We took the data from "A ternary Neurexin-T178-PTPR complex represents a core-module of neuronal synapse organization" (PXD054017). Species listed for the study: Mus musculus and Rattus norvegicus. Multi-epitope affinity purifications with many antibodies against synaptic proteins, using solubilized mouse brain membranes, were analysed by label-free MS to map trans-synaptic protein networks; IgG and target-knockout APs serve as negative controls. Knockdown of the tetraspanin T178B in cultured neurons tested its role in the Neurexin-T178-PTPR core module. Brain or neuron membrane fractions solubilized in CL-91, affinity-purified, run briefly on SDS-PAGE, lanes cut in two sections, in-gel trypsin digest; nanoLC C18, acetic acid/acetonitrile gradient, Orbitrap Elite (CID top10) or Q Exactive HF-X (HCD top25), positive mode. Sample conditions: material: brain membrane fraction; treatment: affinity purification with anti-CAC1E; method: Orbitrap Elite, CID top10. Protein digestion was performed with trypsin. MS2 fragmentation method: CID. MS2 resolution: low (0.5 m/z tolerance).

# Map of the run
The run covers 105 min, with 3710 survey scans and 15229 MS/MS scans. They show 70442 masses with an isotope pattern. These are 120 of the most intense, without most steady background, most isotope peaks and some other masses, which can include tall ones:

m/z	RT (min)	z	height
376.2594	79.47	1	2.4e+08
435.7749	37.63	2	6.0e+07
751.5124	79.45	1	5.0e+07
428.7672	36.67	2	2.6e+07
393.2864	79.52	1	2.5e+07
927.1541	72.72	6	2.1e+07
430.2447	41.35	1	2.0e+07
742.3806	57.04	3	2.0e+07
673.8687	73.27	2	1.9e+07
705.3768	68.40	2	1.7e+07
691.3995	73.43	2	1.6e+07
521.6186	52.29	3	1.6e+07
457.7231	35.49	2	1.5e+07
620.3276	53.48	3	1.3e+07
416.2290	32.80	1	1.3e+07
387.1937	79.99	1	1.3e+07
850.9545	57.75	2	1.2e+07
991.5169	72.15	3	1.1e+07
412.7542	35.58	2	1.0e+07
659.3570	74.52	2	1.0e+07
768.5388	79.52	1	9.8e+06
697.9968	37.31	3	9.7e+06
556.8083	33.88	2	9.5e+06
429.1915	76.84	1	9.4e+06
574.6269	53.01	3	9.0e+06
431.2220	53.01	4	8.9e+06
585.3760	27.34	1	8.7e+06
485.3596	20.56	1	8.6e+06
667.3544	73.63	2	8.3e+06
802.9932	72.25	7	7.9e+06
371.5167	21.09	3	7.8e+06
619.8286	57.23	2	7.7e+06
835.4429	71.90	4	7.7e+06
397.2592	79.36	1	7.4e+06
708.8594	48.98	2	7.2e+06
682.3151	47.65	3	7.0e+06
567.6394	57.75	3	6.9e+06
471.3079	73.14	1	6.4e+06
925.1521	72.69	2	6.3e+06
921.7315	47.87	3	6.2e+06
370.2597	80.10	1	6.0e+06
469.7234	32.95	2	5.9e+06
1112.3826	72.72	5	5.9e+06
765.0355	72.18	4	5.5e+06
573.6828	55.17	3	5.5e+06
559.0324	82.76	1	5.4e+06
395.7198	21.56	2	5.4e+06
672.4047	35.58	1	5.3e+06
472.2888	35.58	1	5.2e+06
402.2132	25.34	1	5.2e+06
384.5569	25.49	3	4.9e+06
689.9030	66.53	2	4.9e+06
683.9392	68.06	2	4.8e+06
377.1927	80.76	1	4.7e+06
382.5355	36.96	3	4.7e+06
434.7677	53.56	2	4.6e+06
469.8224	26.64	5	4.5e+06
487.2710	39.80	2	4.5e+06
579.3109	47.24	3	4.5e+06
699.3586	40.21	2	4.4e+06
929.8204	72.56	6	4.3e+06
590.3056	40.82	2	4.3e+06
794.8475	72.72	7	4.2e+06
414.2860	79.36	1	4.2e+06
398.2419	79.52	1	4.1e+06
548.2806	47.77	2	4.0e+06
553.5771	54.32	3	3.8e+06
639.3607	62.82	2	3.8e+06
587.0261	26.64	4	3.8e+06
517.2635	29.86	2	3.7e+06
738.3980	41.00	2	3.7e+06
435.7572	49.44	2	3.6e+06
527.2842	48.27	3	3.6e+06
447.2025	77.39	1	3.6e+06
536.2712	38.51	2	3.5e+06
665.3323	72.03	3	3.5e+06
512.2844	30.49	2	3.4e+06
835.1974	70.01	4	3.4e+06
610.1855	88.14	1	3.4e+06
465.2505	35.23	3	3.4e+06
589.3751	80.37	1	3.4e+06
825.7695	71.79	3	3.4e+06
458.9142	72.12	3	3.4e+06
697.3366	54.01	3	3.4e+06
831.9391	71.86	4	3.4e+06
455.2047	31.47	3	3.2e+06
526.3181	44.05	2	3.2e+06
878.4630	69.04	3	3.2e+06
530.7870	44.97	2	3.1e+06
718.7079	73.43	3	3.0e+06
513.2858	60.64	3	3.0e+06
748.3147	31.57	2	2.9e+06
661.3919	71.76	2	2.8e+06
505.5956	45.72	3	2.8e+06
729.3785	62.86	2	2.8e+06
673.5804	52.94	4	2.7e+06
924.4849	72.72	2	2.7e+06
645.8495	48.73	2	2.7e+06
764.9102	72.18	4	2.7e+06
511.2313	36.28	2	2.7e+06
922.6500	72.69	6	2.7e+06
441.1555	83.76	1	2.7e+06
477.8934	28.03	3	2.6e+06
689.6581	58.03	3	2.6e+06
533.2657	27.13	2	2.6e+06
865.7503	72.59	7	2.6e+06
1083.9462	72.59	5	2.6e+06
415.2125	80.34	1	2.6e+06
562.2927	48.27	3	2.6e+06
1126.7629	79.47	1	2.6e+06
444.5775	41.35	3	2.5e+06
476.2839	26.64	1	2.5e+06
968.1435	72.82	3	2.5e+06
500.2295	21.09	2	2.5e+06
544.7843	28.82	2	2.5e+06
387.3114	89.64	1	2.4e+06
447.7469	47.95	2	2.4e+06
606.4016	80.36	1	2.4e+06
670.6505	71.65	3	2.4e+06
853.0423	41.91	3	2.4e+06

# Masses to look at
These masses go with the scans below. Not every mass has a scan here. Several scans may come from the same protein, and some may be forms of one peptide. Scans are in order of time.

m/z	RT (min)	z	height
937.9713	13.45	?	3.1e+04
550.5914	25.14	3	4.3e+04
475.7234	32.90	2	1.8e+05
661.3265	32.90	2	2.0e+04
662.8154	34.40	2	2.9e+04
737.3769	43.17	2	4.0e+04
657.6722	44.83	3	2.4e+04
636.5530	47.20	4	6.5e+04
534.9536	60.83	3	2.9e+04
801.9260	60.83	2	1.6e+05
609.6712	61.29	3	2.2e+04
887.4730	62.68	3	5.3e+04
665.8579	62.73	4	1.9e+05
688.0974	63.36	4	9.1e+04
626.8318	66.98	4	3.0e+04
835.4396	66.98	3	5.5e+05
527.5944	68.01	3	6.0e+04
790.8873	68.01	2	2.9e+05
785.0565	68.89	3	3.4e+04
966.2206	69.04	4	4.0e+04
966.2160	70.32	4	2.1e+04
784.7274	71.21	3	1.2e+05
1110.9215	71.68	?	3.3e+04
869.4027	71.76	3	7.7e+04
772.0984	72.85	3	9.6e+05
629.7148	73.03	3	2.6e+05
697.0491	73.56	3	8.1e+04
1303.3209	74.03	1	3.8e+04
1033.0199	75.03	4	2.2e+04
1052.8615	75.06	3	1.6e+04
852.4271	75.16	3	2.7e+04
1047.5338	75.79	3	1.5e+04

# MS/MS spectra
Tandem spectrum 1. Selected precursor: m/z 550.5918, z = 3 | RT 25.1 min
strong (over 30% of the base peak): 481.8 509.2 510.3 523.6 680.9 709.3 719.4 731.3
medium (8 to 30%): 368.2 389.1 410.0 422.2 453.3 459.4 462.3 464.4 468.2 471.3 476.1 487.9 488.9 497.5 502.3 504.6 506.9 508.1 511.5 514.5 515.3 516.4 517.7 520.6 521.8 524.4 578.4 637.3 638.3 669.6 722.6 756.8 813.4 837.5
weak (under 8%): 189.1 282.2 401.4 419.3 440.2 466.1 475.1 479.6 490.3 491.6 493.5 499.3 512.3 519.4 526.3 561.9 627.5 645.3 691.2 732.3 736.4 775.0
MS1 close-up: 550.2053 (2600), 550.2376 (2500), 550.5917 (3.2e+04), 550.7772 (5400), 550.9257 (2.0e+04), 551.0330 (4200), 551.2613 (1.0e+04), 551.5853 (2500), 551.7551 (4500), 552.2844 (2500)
Ions assigned: {"189.1": "b2", "422.2": "y3", "462.3": "b9-H2O^2 or a5", "471.3": "b9^2", "490.3": "b5", "506.9": "b10^2", "509.2": "y4", "637.3": "y11^2", "638.3": "y5", "680.9": "y12^2", "691.2": "y6-H2O", "709.3": "y6", "731.3": "y13^2", "775.0": "y14^2", "813.4": "b8", "837.5": "y7"}
Matches: {"TSTSLHSVQAESC[Carbamidomethyl]SR": 0.99}
From: Transient receptor potential cation channel subfamily M member 7 (Trpm7, Q923J1, Mus musculus)

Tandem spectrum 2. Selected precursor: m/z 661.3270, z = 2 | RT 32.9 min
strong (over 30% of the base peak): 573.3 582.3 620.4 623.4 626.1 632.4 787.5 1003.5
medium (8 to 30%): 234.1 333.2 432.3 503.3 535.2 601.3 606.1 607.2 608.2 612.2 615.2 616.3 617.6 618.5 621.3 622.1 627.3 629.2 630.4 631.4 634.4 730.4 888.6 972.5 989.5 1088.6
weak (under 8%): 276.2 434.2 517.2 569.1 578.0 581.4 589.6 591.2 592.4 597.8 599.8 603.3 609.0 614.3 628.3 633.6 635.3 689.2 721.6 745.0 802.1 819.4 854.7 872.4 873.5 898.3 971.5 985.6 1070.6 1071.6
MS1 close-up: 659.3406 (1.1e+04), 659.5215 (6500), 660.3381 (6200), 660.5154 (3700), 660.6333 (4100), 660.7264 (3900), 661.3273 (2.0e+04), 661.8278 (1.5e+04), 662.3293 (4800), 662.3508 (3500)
Ions assigned: {"234.1": "y2", "333.2": "y3", "432.3": "y4", "434.2": "b4", "503.3": "y5", "517.2": "b5-H2O", "535.2": "b5", "573.3": "y11-H2O^2", "582.3": "y11^2", "616.3": "y6", "689.2": "b7-NH3", "730.4": "y7", "787.5": "y8", "819.4": "b8", "872.4": "b9-H2O", "873.5": "b9-NH3", "888.6": "y9", "971.5": "b10-H2O", "972.5": "b10-NH3", "985.6": "y10-H2O", "989.5": "b10", "1003.5": "y10", "1070.6": "b11-H2O", "1071.6": "b11-NH3", "1088.6": "b11"}
Matches: {"SAC[Carbamidomethyl]DTGNLAVVSK": 0.99}
From: Transcriptional repressor NF-X1 (Nfx1, B1AY10, Mus musculus)

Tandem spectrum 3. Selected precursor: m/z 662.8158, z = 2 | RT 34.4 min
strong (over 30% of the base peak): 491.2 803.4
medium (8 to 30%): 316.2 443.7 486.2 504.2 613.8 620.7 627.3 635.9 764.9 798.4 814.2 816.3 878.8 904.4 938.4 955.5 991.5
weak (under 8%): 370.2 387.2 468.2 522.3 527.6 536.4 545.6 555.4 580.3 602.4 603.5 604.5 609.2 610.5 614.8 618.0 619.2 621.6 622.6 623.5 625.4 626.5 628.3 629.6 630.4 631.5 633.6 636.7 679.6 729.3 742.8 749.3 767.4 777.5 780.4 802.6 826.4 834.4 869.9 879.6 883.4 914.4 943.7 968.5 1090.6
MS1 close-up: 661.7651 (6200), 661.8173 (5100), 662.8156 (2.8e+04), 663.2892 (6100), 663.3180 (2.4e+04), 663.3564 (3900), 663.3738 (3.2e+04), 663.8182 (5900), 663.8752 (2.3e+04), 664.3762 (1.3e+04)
Ions assigned: {"316.2": "b3-H2O", "443.7": "y8-H2O^2", "491.2": "y4", "504.2": "b5-H2O", "522.3": "b5", "803.4": "y7", "816.3": "b8-H2O", "834.4": "b8", "904.4": "y8", "914.4": "b9-NH3", "991.5": "y9", "1090.6": "y10"}
Matches: {"FSVSTPSQPSC[Carbamidomethyl]K": 0.99}
From: Transient receptor potential cation channel subfamily M member 7 (Trpm7, Q923J1, Mus musculus)

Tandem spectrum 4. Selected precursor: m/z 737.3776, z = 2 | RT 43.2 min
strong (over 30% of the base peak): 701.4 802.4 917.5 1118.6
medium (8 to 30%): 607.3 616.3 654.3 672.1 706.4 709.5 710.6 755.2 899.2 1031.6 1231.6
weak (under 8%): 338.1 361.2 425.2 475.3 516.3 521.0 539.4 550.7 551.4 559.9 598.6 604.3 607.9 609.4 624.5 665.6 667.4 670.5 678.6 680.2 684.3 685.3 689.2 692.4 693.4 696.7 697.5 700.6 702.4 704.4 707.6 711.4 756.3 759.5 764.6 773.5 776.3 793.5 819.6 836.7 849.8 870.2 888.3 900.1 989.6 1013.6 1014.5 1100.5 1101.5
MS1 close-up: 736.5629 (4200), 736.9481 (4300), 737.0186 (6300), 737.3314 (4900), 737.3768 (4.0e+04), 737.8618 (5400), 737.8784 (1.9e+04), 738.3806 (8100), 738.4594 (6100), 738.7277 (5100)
Ions assigned: {"361.2": "y3", "425.2": "b4-H2O", "475.3": "y4", "539.4": "b5-H2O", "604.3": "y5", "607.3": "y11-H2O^2", "616.3": "y11^2", "654.3": "b6-H2O", "684.3": "y6-NH3", "701.4": "y6", "702.4": "y6 iso1", "755.2": "b7-H2O", "773.5": "b7", "802.4": "y7", "917.5": "y8", "1031.6": "y9", "1100.5": "y10-H2O", "1101.5": "y10-NH3", "1118.6": "y10", "1231.6": "y11"}
Matches: {"ELLSNDTPENTLK": 0.99}
From: Transient receptor potential cation channel subfamily M member 7 (Trpm7, Q923J1, Mus musculus)

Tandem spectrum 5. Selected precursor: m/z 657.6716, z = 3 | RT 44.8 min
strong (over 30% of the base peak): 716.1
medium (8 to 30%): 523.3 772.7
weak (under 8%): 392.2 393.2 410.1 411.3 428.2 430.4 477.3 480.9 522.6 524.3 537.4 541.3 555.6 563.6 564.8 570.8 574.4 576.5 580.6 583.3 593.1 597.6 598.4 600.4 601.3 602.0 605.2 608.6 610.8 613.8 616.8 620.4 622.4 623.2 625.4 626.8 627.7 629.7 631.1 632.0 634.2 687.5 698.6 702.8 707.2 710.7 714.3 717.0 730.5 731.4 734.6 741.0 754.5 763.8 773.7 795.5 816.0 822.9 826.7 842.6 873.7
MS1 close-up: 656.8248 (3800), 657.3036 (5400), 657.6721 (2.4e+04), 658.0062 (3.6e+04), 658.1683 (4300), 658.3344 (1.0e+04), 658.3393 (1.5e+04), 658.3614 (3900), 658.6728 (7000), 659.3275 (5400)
Ions assigned: {"410.1": "b4-H2O", "411.3": "b4-H2O iso1", "428.2": "b4", "523.3": "b5-H2O", "537.4": "y9^2", "541.3": "b5", "598.4": "b6", "601.3": "y10^2", "687.5": "y12^2", "716.1": "y13^2", "772.7": "y14^2", "822.9": "y15^2"}
Matches: {"[Gln->pyro-Glu]-QNTTLGATQLTERPAC[Carbamidomethyl]VK": 0.99}
From: Phosphatidylinositol 4-kinase alpha (Pi4ka, E9Q3L2, Mus musculus)

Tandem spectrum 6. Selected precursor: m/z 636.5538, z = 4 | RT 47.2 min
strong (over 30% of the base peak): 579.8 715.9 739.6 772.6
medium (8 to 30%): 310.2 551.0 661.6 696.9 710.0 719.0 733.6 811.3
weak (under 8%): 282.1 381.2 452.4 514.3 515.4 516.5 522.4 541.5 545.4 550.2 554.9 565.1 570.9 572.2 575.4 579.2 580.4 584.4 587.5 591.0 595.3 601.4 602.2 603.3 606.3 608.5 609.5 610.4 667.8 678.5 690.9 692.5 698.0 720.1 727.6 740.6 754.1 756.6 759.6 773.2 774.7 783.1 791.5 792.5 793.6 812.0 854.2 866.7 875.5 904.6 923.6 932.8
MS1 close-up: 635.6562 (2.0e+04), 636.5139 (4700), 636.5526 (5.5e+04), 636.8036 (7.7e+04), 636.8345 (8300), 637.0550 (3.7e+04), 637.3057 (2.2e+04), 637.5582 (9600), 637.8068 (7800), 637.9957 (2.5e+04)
Ions assigned: none
Matches: unknown

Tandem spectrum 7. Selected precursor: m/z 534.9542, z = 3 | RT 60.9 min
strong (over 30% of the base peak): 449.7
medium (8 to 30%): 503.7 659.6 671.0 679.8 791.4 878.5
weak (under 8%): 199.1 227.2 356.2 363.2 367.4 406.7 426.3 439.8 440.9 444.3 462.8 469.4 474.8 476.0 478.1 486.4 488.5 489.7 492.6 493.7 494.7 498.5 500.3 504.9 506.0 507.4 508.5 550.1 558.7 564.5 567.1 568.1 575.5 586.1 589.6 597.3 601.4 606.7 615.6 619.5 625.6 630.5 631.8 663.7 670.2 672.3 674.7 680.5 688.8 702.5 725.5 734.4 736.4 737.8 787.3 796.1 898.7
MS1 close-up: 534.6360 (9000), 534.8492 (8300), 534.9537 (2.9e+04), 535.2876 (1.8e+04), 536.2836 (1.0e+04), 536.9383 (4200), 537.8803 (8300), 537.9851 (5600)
Ions assigned: {"227.2": "b2", "469.4": "b4", "503.7": "y9^2", "597.3": "b5", "619.5": "y5", "679.8": "y12-H2O^2", "725.5": "b6", "734.4": "y6", "791.4": "y7", "878.5": "y8"}
Matches: {"ILELQQSGDMDILK": 0.99}
From: Glutamate receptor ionotropic, delta-2 (Grid2, Q61625, Mus musculus)

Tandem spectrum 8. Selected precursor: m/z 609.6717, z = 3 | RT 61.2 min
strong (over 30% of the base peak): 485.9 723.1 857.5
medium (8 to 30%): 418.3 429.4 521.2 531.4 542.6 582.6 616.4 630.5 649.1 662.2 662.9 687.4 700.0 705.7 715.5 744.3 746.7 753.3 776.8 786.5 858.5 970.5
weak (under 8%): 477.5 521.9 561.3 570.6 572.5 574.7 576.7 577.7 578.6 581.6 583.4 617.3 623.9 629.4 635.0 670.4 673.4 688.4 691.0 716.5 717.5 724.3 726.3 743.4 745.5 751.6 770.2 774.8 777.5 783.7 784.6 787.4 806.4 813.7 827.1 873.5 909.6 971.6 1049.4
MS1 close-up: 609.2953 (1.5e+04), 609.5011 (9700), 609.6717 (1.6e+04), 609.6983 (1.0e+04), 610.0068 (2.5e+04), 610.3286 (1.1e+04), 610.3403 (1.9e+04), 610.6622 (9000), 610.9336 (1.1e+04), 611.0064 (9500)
Ions assigned: {"418.3": "y3", "429.4": "b8^2", "485.9": "y8^2", "521.2": "y9^2", "531.4": "y4", "616.4": "b5", "617.3": "b5 iso1", "630.5": "y5", "649.1": "b12^2", "662.9": "y12^2", "670.4": "y6-NH3", "673.4": "b6", "687.4": "y6", "688.4": "y6 iso1", "705.7": "b13^2", "786.5": "b7", "787.4": "b7 iso1", "827.1": "b15^2", "857.5": "b8", "858.5": "b8 iso1", "873.5": "y7", "970.5": "y8", "971.6": "y8 iso1"}
Matches: {"KIC[Carbamidomethyl]TIGIAPWGVIENR": 0.99}
From: Transient receptor potential cation channel subfamily M member 7 (Trpm7, Q923J1, Mus musculus)

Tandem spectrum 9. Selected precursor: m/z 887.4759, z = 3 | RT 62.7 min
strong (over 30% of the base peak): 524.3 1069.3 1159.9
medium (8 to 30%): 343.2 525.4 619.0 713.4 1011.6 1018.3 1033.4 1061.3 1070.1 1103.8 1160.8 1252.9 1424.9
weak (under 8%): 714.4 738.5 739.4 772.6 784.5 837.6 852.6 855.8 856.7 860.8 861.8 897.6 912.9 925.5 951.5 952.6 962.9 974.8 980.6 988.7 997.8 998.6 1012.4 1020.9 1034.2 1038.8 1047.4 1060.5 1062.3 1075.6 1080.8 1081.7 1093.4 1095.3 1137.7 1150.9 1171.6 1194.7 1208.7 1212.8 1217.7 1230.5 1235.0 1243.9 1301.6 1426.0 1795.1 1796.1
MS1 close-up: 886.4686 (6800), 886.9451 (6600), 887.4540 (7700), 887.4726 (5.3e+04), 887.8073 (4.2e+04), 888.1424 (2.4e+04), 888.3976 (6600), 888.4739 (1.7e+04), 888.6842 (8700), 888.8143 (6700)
Ions assigned: {"343.2": "b3", "524.3": "y4", "525.4": "y4 iso1", "619.0": "y10^2", "713.4": "b7", "714.4": "b7 iso1", "738.5": "y6", "784.5": "b8", "897.6": "b9", "951.5": "y8", "952.6": "y8 iso1", "974.8": "y17^2", "980.6": "b10-H2O", "998.6": "b10", "1011.6": "b19^2", "1018.3": "y18^2", "1069.3": "b20^2", "1159.9": "y21^2", "1212.8": "b12", "1252.9": "y23^2", "1424.9": "b14", "1426.0": "b14 iso1"}
Matches: {"RADIGISALTITPDRENVVDFTTR": 0.99}
From: Glutamate receptor ionotropic, delta-2 (Grid2, Q61625, Mus musculus)

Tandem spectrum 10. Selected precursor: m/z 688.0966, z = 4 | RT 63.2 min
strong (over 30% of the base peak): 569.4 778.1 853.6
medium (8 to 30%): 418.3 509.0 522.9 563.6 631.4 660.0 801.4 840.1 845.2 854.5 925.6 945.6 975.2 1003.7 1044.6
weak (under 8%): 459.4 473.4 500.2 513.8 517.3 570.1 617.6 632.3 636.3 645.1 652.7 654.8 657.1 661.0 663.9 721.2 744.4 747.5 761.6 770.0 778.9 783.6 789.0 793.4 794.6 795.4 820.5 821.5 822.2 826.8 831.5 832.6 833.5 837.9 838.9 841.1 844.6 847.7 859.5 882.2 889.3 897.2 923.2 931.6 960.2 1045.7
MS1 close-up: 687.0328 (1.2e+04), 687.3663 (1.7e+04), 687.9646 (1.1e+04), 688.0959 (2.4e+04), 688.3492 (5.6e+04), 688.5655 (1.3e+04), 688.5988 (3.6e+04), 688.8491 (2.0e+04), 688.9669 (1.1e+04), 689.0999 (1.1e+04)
Ions assigned: none
Matches: no peptide assigned

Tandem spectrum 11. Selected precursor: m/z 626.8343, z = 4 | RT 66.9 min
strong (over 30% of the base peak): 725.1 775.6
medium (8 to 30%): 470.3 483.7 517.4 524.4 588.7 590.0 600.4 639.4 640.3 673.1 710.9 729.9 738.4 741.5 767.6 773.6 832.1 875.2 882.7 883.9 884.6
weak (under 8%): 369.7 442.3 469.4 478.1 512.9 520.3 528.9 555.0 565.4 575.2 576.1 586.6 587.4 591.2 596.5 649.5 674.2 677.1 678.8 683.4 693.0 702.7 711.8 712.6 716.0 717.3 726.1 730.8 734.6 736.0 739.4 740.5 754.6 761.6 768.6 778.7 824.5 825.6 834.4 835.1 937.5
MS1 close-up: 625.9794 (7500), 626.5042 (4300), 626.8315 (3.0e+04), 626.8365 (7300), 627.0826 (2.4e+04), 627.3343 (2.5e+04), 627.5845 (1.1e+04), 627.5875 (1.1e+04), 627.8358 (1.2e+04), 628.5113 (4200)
Compared with scan 9, this peptide measures about 156.10 Da lighter. The peaks in common include scan 9's y4 and y6. Shifted by that mass: that scan's b9 to 741.5 (b8 here).
Ions assigned: {"470.3": "b5", "483.7": "y12^3", "517.4": "y13^3", "524.4": "y4", "588.7": "y15^3", "600.4": "a7", "639.4": "y5", "640.3": "y5 iso1", "725.1": "y12^2", "738.4": "y6", "739.4": "y6 iso1", "741.5": "b8", "773.6": "y21^3", "775.6": "y13^2", "824.5": "b9-H2O", "832.1": "y14^2", "875.2": "b17-H2O^2", "882.7": "y15^2"}
Matches: {"ADIGISALTITPDRENVVDFTTR": 0.99}
From: Glutamate receptor ionotropic, delta-2 (Grid2, Q61625, Mus musculus)

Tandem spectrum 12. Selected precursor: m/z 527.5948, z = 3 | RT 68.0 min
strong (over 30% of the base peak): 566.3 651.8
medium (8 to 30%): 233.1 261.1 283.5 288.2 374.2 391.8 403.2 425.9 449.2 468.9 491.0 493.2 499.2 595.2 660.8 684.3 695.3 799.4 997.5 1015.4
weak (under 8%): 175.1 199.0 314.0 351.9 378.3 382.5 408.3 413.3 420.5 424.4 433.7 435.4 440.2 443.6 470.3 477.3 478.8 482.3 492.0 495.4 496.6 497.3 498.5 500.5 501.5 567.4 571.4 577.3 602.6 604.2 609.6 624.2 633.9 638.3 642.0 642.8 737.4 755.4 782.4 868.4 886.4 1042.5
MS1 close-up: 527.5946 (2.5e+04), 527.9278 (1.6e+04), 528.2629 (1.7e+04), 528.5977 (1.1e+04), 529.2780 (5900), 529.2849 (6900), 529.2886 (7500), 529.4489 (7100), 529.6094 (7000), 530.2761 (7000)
Ions assigned: {"175.1": "y1", "233.1": "a2", "261.1": "b2", "283.5": "y4^2", "288.2": "y2", "374.2": "b3", "391.8": "y6^2", "403.2": "y3", "449.2": "y7^2", "493.2": "a4", "499.2": "b8-H2O^2", "566.3": "y4", "567.4": "y4 iso1", "595.2": "y9-H2O^2", "604.2": "y9^2", "651.8": "y10-H2O^2", "660.8": "y10^2", "684.3": "b5", "695.3": "y5", "782.4": "y6", "799.4": "b6", "868.4": "b7-H2O", "886.4": "b7", "1015.4": "b8", "1042.5": "y8-H2O"}
Matches: {"FIIFYDSEYDIR": 0.99}
From: Glutamate receptor ionotropic, delta-2 (Grid2, Q61625, Mus musculus)

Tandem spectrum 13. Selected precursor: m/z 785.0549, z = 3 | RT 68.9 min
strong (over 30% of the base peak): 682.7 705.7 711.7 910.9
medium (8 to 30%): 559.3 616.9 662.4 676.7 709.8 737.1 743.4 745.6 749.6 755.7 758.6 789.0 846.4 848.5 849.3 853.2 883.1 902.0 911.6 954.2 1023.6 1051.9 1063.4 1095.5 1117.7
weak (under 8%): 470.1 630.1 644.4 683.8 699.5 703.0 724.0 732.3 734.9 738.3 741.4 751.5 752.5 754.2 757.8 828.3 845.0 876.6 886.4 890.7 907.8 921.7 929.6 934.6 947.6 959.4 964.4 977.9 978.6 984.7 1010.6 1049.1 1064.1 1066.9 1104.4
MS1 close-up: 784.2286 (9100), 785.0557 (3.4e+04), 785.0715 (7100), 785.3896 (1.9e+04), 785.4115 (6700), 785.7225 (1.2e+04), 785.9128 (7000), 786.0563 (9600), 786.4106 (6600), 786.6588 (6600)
Ions assigned: {"559.3": "y10^2", "616.9": "y11^2", "662.4": "y5 or b6", "682.7": "y18^3", "709.8": "y12^2", "711.7": "y19^3", "789.0": "y14^2", "846.4": "b16^2 or y15^2", "848.5": "y7", "902.0": "y16-H2O^2", "910.9": "y16^2", "929.6": "y8-H2O", "947.6": "y8", "1023.6": "y18^2", "1095.5": "y20^2", "1117.7": "y10"}
Matches: {"YGSPQEDGTWN[Deamidated]GLVGELVFKR": 0.98}
From: Glutamate receptor ionotropic, delta-2 (Grid2, Q61625, Mus musculus)

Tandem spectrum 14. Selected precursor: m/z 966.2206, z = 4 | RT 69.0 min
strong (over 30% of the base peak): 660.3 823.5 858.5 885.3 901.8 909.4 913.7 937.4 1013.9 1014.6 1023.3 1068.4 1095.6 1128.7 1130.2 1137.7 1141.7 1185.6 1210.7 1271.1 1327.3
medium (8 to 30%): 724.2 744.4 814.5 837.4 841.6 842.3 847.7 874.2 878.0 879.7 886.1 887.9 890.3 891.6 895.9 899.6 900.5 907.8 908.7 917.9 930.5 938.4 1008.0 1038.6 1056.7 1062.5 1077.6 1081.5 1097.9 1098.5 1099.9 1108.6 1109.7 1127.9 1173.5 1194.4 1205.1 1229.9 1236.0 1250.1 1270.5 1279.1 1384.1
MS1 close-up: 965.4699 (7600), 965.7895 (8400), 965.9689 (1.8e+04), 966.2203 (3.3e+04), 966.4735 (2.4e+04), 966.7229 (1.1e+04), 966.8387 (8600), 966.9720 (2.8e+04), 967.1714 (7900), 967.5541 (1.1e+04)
Ions assigned: {"660.3": "y6", "823.5": "y7", "899.6": "b10", "909.4": "b19^2", "937.4": "y8", "938.4": "y8 iso1", "1023.3": "y18^2", "1038.6": "y9", "1068.4": "b31^3", "1077.6": "y10-H2O", "1095.6": "y10", "1108.6": "y20^2", "1141.7": "b12", "1271.1": "b25^2"}
Matches: {"KGGVNGLTGDLEFGEN[Deamidated]GGNPNVHFEILGTNYGEELGR": 0.30, "KGGVN[Deamidated]GLTGDLEFGENGGNPNVHFEILGTNYGEELGR": 0.30, "KGGVNGLTGDLEFGENGGNPNVHFEILGTNYGEELGR as its M+1 isotope": 0.20, "KGGVNGLTGDLEFGENGGN[Deamidated]PNVHFEILGTNYGEELGR": 0.05}
From: Glutamate receptor ionotropic, delta-2 (Grid2, Q61625, Mus musculus)

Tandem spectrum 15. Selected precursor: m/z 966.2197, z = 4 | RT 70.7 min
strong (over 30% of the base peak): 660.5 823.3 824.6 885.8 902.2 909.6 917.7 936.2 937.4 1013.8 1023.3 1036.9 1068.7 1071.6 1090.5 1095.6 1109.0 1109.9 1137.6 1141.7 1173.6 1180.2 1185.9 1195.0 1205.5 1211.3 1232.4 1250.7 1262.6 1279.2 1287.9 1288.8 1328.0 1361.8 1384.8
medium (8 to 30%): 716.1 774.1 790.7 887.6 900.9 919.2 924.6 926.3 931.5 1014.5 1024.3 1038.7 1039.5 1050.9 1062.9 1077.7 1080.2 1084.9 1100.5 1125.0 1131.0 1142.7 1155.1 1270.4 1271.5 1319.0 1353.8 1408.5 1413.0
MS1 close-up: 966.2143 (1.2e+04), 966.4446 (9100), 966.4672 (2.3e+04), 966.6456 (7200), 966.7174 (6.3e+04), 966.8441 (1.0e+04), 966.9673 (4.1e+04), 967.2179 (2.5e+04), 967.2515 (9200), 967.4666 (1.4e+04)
Ions assigned: {"660.5": "y6", "823.3": "y7", "885.8": "b26^3", "909.6": "b19^2", "937.4": "y8", "1023.3": "y18^2", "1038.7": "y9", "1077.7": "y10-H2O", "1080.2": "y19^2", "1095.6": "y10", "1109.0": "y20^2", "1141.7": "b12", "1142.7": "b12 iso1", "1195.0": "y22^2", "1211.3": "b35^3", "1271.5": "b25^2 or b13-NH3", "1287.9": "y24^2", "1328.0": "b26^2", "1413.0": "b28^2"}
Matches: {"KGGVNGLTGDLEFGEN[Deamidated]GGNPNVHFEILGTNYGEELGR": 0.20, "KGGVNGLTGDLEFGENGGNPN[Deamidated]VHFEILGTNYGEELGR": 0.20, "KGGVNGLTGDLEFGENGGN[Deamidated]PNVHFEILGTNYGEELGR": 0.20, "KGGVN[Deamidated]GLTGDLEFGENGGNPNVHFEILGTNYGEELGR": 0.15, "another sequence or form": 0.25}
The doubt is over which residue is modified.
From: Glutamate receptor ionotropic, delta-2 (Grid2, Q61625, Mus musculus), if the peptide is right

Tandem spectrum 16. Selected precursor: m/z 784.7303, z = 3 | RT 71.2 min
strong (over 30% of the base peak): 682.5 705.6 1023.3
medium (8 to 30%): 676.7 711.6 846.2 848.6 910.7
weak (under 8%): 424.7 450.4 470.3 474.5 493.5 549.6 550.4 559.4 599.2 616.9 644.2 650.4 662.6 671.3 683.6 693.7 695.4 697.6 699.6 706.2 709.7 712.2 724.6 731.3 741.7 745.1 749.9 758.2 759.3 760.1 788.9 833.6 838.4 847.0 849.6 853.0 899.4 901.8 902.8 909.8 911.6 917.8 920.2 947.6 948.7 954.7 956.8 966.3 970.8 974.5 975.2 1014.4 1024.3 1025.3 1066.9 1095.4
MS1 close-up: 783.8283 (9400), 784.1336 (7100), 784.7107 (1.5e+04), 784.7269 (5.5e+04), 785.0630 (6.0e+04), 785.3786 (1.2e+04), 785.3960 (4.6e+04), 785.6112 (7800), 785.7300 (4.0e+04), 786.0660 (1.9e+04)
Relative to scan 13, this peptide measures about 0.97 Da lighter. Shared peaks include scan 13's y7, y8, y12^2, y16^2, y18^2, y18^3, y19^3 and y20^2.
Ions assigned: {"662.6": "y5", "676.7": "y18-H2O^3", "682.5": "y18^3", "705.6": "y19-H2O^3", "709.7": "y12^2", "711.6": "y19^3", "846.2": "y15^2 or b16^2", "848.6": "y7", "849.6": "y7 iso1", "910.7": "y16^2", "947.6": "y8", "948.7": "y8 iso1", "974.5": "y17^2", "1023.3": "y18^2", "1066.9": "y19^2", "1095.4": "y20^2"}
Matches: {"YGSPQEDGTWNGLVGELVFKR": 0.99}
From: Glutamate receptor ionotropic, delta-2 (Grid2, Q61625, Mus musculus)

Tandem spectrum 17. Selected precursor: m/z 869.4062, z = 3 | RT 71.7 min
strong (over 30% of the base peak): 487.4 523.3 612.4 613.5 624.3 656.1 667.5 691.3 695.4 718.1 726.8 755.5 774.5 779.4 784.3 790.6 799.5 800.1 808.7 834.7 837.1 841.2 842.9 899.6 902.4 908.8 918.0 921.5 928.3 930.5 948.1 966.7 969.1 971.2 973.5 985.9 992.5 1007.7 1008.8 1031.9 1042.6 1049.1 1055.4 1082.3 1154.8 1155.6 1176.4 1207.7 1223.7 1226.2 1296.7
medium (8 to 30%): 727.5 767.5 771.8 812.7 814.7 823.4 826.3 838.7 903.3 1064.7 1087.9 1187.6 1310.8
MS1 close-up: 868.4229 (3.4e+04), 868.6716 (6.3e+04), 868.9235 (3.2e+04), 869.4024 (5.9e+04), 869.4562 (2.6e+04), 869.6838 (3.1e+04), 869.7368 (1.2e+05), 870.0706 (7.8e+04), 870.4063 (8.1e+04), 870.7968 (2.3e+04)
Ions assigned: {"523.3": "y4", "624.3": "y5", "656.1": "y12^2", "691.3": "y13^2", "695.4": "y6", "726.8": "y14^2", "767.5": "b15-H2O^2", "808.7": "y15^2", "1031.9": "y19^2", "1042.6": "b20^2", "1055.4": "y9", "1082.3": "y20^2", "1223.7": "y11", "1296.7": "b12", "1310.8": "y12"}
Matches: {"ENSLTEVFAYAASPASLC[Carbamidomethyl]ATSTC[Carbamidomethyl]R": 0.99}
From: MAP/microtubule affinity-regulating kinase 3 (Mark3, A0A1Y7VNZ6, Mus musculus)

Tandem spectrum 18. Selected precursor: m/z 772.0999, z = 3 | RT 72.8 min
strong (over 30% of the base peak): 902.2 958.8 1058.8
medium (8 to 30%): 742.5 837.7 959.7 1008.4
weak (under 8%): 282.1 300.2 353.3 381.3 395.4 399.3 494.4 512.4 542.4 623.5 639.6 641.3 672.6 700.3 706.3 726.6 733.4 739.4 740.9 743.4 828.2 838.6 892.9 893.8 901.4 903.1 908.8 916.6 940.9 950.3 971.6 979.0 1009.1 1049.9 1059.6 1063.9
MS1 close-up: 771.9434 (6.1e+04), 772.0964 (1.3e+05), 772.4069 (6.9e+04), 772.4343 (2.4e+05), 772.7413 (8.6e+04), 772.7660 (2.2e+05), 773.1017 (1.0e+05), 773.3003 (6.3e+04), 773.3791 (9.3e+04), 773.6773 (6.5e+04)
Ions assigned: {"282.1": "b3-H2O", "381.3": "b4-H2O", "494.4": "b5-H2O", "639.6": "y17^3", "706.3": "y19^3", "742.5": "a7", "837.7": "y15^2 or b15^2", "902.2": "y16^2", "958.8": "y17^2", "1008.4": "y18^2", "1058.8": "y19^2"}
Matches: {"VVTVLEEPFVMVSENVLGKPK": 0.90}
From: Glutamate receptor ionotropic, delta-2 (Grid2, Q61625, Mus musculus)

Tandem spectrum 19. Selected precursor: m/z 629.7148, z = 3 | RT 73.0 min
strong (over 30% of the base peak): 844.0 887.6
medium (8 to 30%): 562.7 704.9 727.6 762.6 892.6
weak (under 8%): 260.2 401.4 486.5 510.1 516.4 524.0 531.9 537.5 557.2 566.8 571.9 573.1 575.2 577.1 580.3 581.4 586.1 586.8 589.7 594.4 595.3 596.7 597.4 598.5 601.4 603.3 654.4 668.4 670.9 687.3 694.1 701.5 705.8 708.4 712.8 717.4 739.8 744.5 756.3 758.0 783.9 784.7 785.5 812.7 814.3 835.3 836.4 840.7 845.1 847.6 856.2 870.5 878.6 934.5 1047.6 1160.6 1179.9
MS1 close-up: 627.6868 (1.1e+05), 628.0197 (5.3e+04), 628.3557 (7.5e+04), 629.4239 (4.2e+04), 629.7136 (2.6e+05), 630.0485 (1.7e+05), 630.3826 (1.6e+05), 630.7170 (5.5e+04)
Ions assigned: {"260.2": "y2", "486.5": "y4", "580.3": "b5", "581.4": "b5 iso1", "701.5": "b12^2", "704.9": "y12^2", "708.4": "b6", "727.6": "y6", "758.0": "b13^2", "762.6": "y13^2", "840.7": "y7", "844.0": "y14^2", "887.6": "y15^2", "934.5": "b8", "1047.6": "b9", "1160.6": "b10", "1179.9": "y10"}
Matches: {"LSYDTKPEIILQLLLK": 0.99}
From: Transient receptor potential cation channel subfamily M member 7 (Trpm7, Q923J1, Mus musculus)

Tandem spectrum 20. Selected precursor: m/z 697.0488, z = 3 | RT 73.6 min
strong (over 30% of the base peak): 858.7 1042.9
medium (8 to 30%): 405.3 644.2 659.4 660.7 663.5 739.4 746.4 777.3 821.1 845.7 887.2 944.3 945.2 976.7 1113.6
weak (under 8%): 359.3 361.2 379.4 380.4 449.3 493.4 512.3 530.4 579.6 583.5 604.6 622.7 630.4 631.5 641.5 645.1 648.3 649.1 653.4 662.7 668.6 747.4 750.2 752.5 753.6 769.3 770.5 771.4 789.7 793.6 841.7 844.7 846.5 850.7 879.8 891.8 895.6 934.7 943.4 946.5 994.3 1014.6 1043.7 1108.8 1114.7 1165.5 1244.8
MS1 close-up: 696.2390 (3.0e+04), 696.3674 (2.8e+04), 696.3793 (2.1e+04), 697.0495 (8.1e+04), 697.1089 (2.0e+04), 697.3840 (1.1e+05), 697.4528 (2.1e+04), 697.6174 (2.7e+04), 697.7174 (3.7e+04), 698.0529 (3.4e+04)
Ions assigned: {"530.4": "y5", "641.5": "b6", "659.4": "y6", "660.7": "y12^2", "663.5": "b12-H2O^2", "746.4": "y7", "747.4": "y7 iso1", "752.5": "b7-H2O", "770.5": "b7", "845.7": "y8", "846.5": "y8 iso1", "887.2": "b16^2", "895.6": "y16^2", "976.7": "y9", "1014.6": "b9", "1113.6": "b10", "1114.7": "b10 iso1", "1244.8": "b11"}
Matches: {"VVTVLEEPFVMVSENVLGK": 0.99}
From: Glutamate receptor ionotropic, delta-2 (Grid2, Q61625, Mus musculus)

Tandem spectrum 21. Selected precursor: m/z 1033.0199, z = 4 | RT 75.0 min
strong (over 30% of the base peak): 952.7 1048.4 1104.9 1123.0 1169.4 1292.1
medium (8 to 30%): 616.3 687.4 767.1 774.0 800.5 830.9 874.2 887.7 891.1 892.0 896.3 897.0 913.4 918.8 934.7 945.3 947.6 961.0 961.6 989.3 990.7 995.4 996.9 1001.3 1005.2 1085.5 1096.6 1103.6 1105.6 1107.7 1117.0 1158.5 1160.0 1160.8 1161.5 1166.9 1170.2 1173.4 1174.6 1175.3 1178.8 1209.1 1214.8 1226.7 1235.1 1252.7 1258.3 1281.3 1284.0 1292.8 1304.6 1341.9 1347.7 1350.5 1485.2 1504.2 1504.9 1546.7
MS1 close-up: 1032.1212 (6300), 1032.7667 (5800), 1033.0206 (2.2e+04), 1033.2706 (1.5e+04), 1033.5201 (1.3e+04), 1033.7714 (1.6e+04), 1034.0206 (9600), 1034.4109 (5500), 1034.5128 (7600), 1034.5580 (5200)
Ions assigned: {"616.3": "y5", "687.4": "y6", "774.0": "b14^2", "800.5": "y7", "891.1": "y15^2", "913.4": "y8", "961.0": "b17^2", "1005.2": "y17^2", "1048.4": "y18^2", "1085.5": "b10-H2O", "1103.6": "b10", "1104.9": "y19^2", "1107.7": "y10-H2O", "1123.0": "y29^3", "1169.4": "y20^2", "1175.3": "b21^2", "1226.7": "y11", "1235.1": "y21^2", "1292.1": "y22^2", "1341.9": "y12", "1347.7": "b12", "1504.9": "y13", "1546.7": "b14"}
Matches: {"ISSSLC[Carbamidomethyl]DPKDPFAQNMEISN[Deamidated]LYIYDTVLLLANAFHK": 0.80, "ISSSLC[Carbamidomethyl]DPKDPFAQNMEISNLYIYDTVLLLANAFHK as its M+1 isotope": 0.15}
A deamidated peptide is hard to tell from a heavier isotope of the unmodified one.
From: Glutamate receptor ionotropic, delta-2 (Grid2, Q61625, Mus musculus)

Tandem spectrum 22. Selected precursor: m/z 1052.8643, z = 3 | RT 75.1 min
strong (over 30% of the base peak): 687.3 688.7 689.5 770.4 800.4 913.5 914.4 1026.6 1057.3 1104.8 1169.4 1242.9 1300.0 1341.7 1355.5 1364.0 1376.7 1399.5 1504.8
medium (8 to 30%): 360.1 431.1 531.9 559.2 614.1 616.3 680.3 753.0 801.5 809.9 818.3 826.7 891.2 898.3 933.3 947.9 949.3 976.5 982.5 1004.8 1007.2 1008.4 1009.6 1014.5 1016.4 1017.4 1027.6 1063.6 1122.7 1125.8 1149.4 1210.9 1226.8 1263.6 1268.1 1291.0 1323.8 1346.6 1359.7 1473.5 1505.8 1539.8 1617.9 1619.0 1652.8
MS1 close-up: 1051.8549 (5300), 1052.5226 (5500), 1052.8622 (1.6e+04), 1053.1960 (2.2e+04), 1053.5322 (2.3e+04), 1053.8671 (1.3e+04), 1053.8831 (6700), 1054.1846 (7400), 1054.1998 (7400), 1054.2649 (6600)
Ions assigned: {"360.1": "b3", "431.1": "b4 or y3", "531.9": "b9^2", "559.2": "b5", "614.1": "y11^2", "616.3": "y5", "687.3": "y6", "753.0": "y13^2", "770.4": "b13^2", "800.4": "y7", "801.5": "y7 iso1", "809.9": "y14^2", "826.7": "b14^2", "891.2": "y15^2", "913.5": "y8", "914.4": "y8 iso1", "933.3": "y24^3", "947.9": "y16^2", "949.3": "b8", "982.5": "y25^3", "1004.8": "y17^2", "1014.5": "y26^3", "1016.4": "b17^2", "1026.6": "y9", "1027.6": "y9 iso1", "1104.8": "y19^2", "1122.7": "b19^2", "1125.8": "y10", "1149.4": "b10", "1169.4": "y20^2", "1226.8": "y11 or b21-H2O^2", "1242.9": "y21^2", "1263.6": "b11", "1300.0": "y22^2", "1323.8": "y12-H2O", "1341.7": "y12", "1364.0": "y23^2 or b24^2", "1376.7": "b12", "1399.5": "y24^2", "1504.8": "y13", "1539.8": "b13", "1617.9": "y14", "1619.0": "y14 iso1", "1652.8": "b14"}
Matches: {"DPFAQNM[Oxidation]EISNLYIYDTVLLLANAFHK": 0.98}
From: Glutamate receptor ionotropic, delta-2 (Grid2, Q61625, Mus musculus)

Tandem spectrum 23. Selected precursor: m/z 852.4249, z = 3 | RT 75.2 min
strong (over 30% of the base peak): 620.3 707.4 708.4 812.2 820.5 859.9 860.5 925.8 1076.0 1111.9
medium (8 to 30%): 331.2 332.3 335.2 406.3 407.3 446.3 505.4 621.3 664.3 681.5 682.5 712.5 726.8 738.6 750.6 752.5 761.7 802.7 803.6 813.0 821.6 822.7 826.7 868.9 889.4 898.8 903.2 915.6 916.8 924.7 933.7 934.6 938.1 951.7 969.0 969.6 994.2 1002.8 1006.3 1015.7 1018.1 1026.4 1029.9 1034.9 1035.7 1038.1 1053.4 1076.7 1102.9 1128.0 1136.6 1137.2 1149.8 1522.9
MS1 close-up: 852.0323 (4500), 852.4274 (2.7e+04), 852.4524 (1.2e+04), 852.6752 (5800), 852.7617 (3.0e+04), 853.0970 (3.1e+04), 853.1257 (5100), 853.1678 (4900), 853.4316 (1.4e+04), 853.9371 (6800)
Ions assigned: {"335.2": "y2", "406.3": "y3", "505.4": "y4", "620.3": "y5", "621.3": "y5 iso1", "681.5": "b7", "707.4": "y6", "708.4": "y6 iso1", "752.5": "b14-H2O^2", "761.7": "b14^2", "812.2": "b15^2", "820.5": "y7", "821.6": "y7 iso1", "915.6": "b9 or y8-H2O", "933.7": "y8", "938.1": "y16^2", "1002.8": "y17^2", "1026.4": "b19^2", "1038.1": "y18^2", "1076.0": "b20^2", "1149.8": "b11"}
Matches: {"GNLPVAESFSFC[Carbamidomethyl]LVTLLSDVAC[Carbamidomethyl]R": 0.90}
From: Phosphatidylinositol 4-kinase alpha (Pi4ka, E9Q3L2, Mus musculus)

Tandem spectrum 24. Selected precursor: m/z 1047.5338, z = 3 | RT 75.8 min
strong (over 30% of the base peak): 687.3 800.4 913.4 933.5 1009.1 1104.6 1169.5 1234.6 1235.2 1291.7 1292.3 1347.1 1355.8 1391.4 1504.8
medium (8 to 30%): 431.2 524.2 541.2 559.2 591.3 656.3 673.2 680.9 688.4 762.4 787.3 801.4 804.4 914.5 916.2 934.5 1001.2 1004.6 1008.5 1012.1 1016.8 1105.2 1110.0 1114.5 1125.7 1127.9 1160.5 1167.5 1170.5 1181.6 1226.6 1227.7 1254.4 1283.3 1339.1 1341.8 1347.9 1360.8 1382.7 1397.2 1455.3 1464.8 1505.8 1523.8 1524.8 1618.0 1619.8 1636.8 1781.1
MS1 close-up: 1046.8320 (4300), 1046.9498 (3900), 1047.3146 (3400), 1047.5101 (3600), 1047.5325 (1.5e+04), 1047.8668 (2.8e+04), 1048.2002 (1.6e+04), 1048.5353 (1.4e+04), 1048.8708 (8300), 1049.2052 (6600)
Compared with scan 22, this peptide measures about 15.99 Da lighter. The peaks in common include scan 22's y8, y10, y12, y13, y14, y17^2, y19^2 and y20^2. Shifted by that mass, divided by the ion's charge: that scan's b8 to 933.5, b12 to 1360.8, b13 to 1523.8, b13^2 to 762.4, b14 to 1636.8.
Ions assigned: {"431.2": "y3 or b4", "541.2": "b5-H2O", "559.2": "b5", "656.3": "b6-NH3", "673.2": "b6", "687.3": "y6", "688.4": "y6 iso1", "762.4": "b13^2", "787.3": "b7-NH3", "800.4": "y7", "801.4": "y7 iso1", "804.4": "b7", "913.4": "y8", "914.5": "y8 iso1", "933.5": "b8", "934.5": "b8 iso1", "1004.6": "y17^2", "1008.5": "b17^2 or y9-H2O", "1104.6": "y19^2", "1114.5": "b19^2", "1125.7": "y10", "1169.5": "y20^2", "1226.6": "y11", "1234.6": "y21^2", "1254.4": "b22-H2O^2", "1291.7": "y22^2", "1341.8": "y12", "1355.8": "y23^2 or b24^2", "1360.8": "b12", "1391.4": "y24^2", "1464.8": "y25^2", "1504.8": "y13", "1505.8": "y13 iso1", "1523.8": "b13", "1618.0": "y14", "1636.8": "b14", "1781.1": "y15"}
Matches: {"DPFAQNMEISNLYIYDTVLLLANAFHK": 0.99}
From: Glutamate receptor ionotropic, delta-2 (Grid2, Q61625, Mus musculus)

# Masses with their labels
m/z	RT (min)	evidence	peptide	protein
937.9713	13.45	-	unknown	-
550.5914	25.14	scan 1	TSTSLHSVQAESC[Carbamidomethyl]SR	Trpm7
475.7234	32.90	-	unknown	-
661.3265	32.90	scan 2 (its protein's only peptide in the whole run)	SAC[Carbamidomethyl]DTGNLAVVSK	Nfx1 (rests on one peptide)
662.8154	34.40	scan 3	FSVSTPSQPSC[Carbamidomethyl]K	Trpm7
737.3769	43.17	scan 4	ELLSNDTPENTLK	Trpm7
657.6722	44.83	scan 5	[Gln->pyro-Glu]-QNTTLGATQLTERPAC[Carbamidomethyl]VK	Pi4ka
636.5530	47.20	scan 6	unknown	-
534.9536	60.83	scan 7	ILELQQSGDMDILK	Grid2
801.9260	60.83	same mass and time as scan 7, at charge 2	ILELQQSGDMDILK	Grid2
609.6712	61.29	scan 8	KIC[Carbamidomethyl]TIGIAPWGVIENR	Trpm7
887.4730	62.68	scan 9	RADIGISALTITPDRENVVDFTTR	Grid2
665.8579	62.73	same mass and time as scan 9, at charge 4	RADIGISALTITPDRENVVDFTTR	Grid2
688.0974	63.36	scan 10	unknown	-
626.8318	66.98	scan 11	ADIGISALTITPDRENVVDFTTR	Grid2
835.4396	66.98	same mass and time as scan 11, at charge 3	ADIGISALTITPDRENVVDFTTR	Grid2
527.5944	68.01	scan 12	FIIFYDSEYDIR	Grid2
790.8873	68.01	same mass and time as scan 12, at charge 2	FIIFYDSEYDIR	Grid2
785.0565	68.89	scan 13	YGSPQEDGTWN[Deamidated]GLVGELVFKR	Grid2
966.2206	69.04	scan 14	KGGVNGLTGDLEFGEN[Deamidated]GGNPNVHFEILGTNYGEELGR (modification uncertain)	Grid2
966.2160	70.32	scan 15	KGGVNGLTGDLEFGEN[Deamidated]GGNPNVHFEILGTNYGEELGR (only a guess)	Grid2, if the peptide is right
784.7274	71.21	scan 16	YGSPQEDGTWNGLVGELVFKR	Grid2
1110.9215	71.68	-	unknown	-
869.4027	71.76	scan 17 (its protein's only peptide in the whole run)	ENSLTEVFAYAASPASLC[Carbamidomethyl]ATSTC[Carbamidomethyl]R	Mark3 (rests on one peptide)
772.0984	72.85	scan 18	VVTVLEEPFVMVSENVLGKPK	Grid2
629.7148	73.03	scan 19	LSYDTKPEIILQLLLK	Trpm7
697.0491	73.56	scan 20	VVTVLEEPFVMVSENVLGK	Grid2
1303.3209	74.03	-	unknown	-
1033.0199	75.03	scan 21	ISSSLC[Carbamidomethyl]DPKDPFAQNMEISN[Deamidated]LYIYDTVLLLANAFHK (uncertain)	Grid2
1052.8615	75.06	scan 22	DPFAQNM[Oxidation]EISNLYIYDTVLLLANAFHK	Grid2
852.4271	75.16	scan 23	GNLPVAESFSFC[Carbamidomethyl]LVTLLSDVAC[Carbamidomethyl]R	Pi4ka
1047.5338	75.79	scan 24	DPFAQNMEISNLYIYDTVLLLANAFHK	Grid2

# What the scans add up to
- Scans 1, 3, 4, 8 and 19: 5 peptides of Transient receptor potential cation channel subfamily M member 7 (Trpm7, Q923J1, Mus musculus). These scans cover residues 111-126, 198-213, 1400-1411, 1460-1472 and 1485-1499 of its 1863 residues.
- Scans 5 and 23: 2 peptides of Phosphatidylinositol 4-kinase alpha (Pi4ka, E9Q3L2, Mus musculus). These scans cover residues 126-148 and 1119-1136 of its 2105 residues.
- Scans 7, 9, 11, 12, 13, 14, 16, 18, 20, 21, 22 and 24: 10 peptides of Glutamate receptor ionotropic, delta-2 (Grid2, Q61625, Mus musculus). These scans cover residues 168-179, 305-340, 375-411, 445-465, 496-539 and 788-801 of its 1007 residues. Scan 15 may belong here too.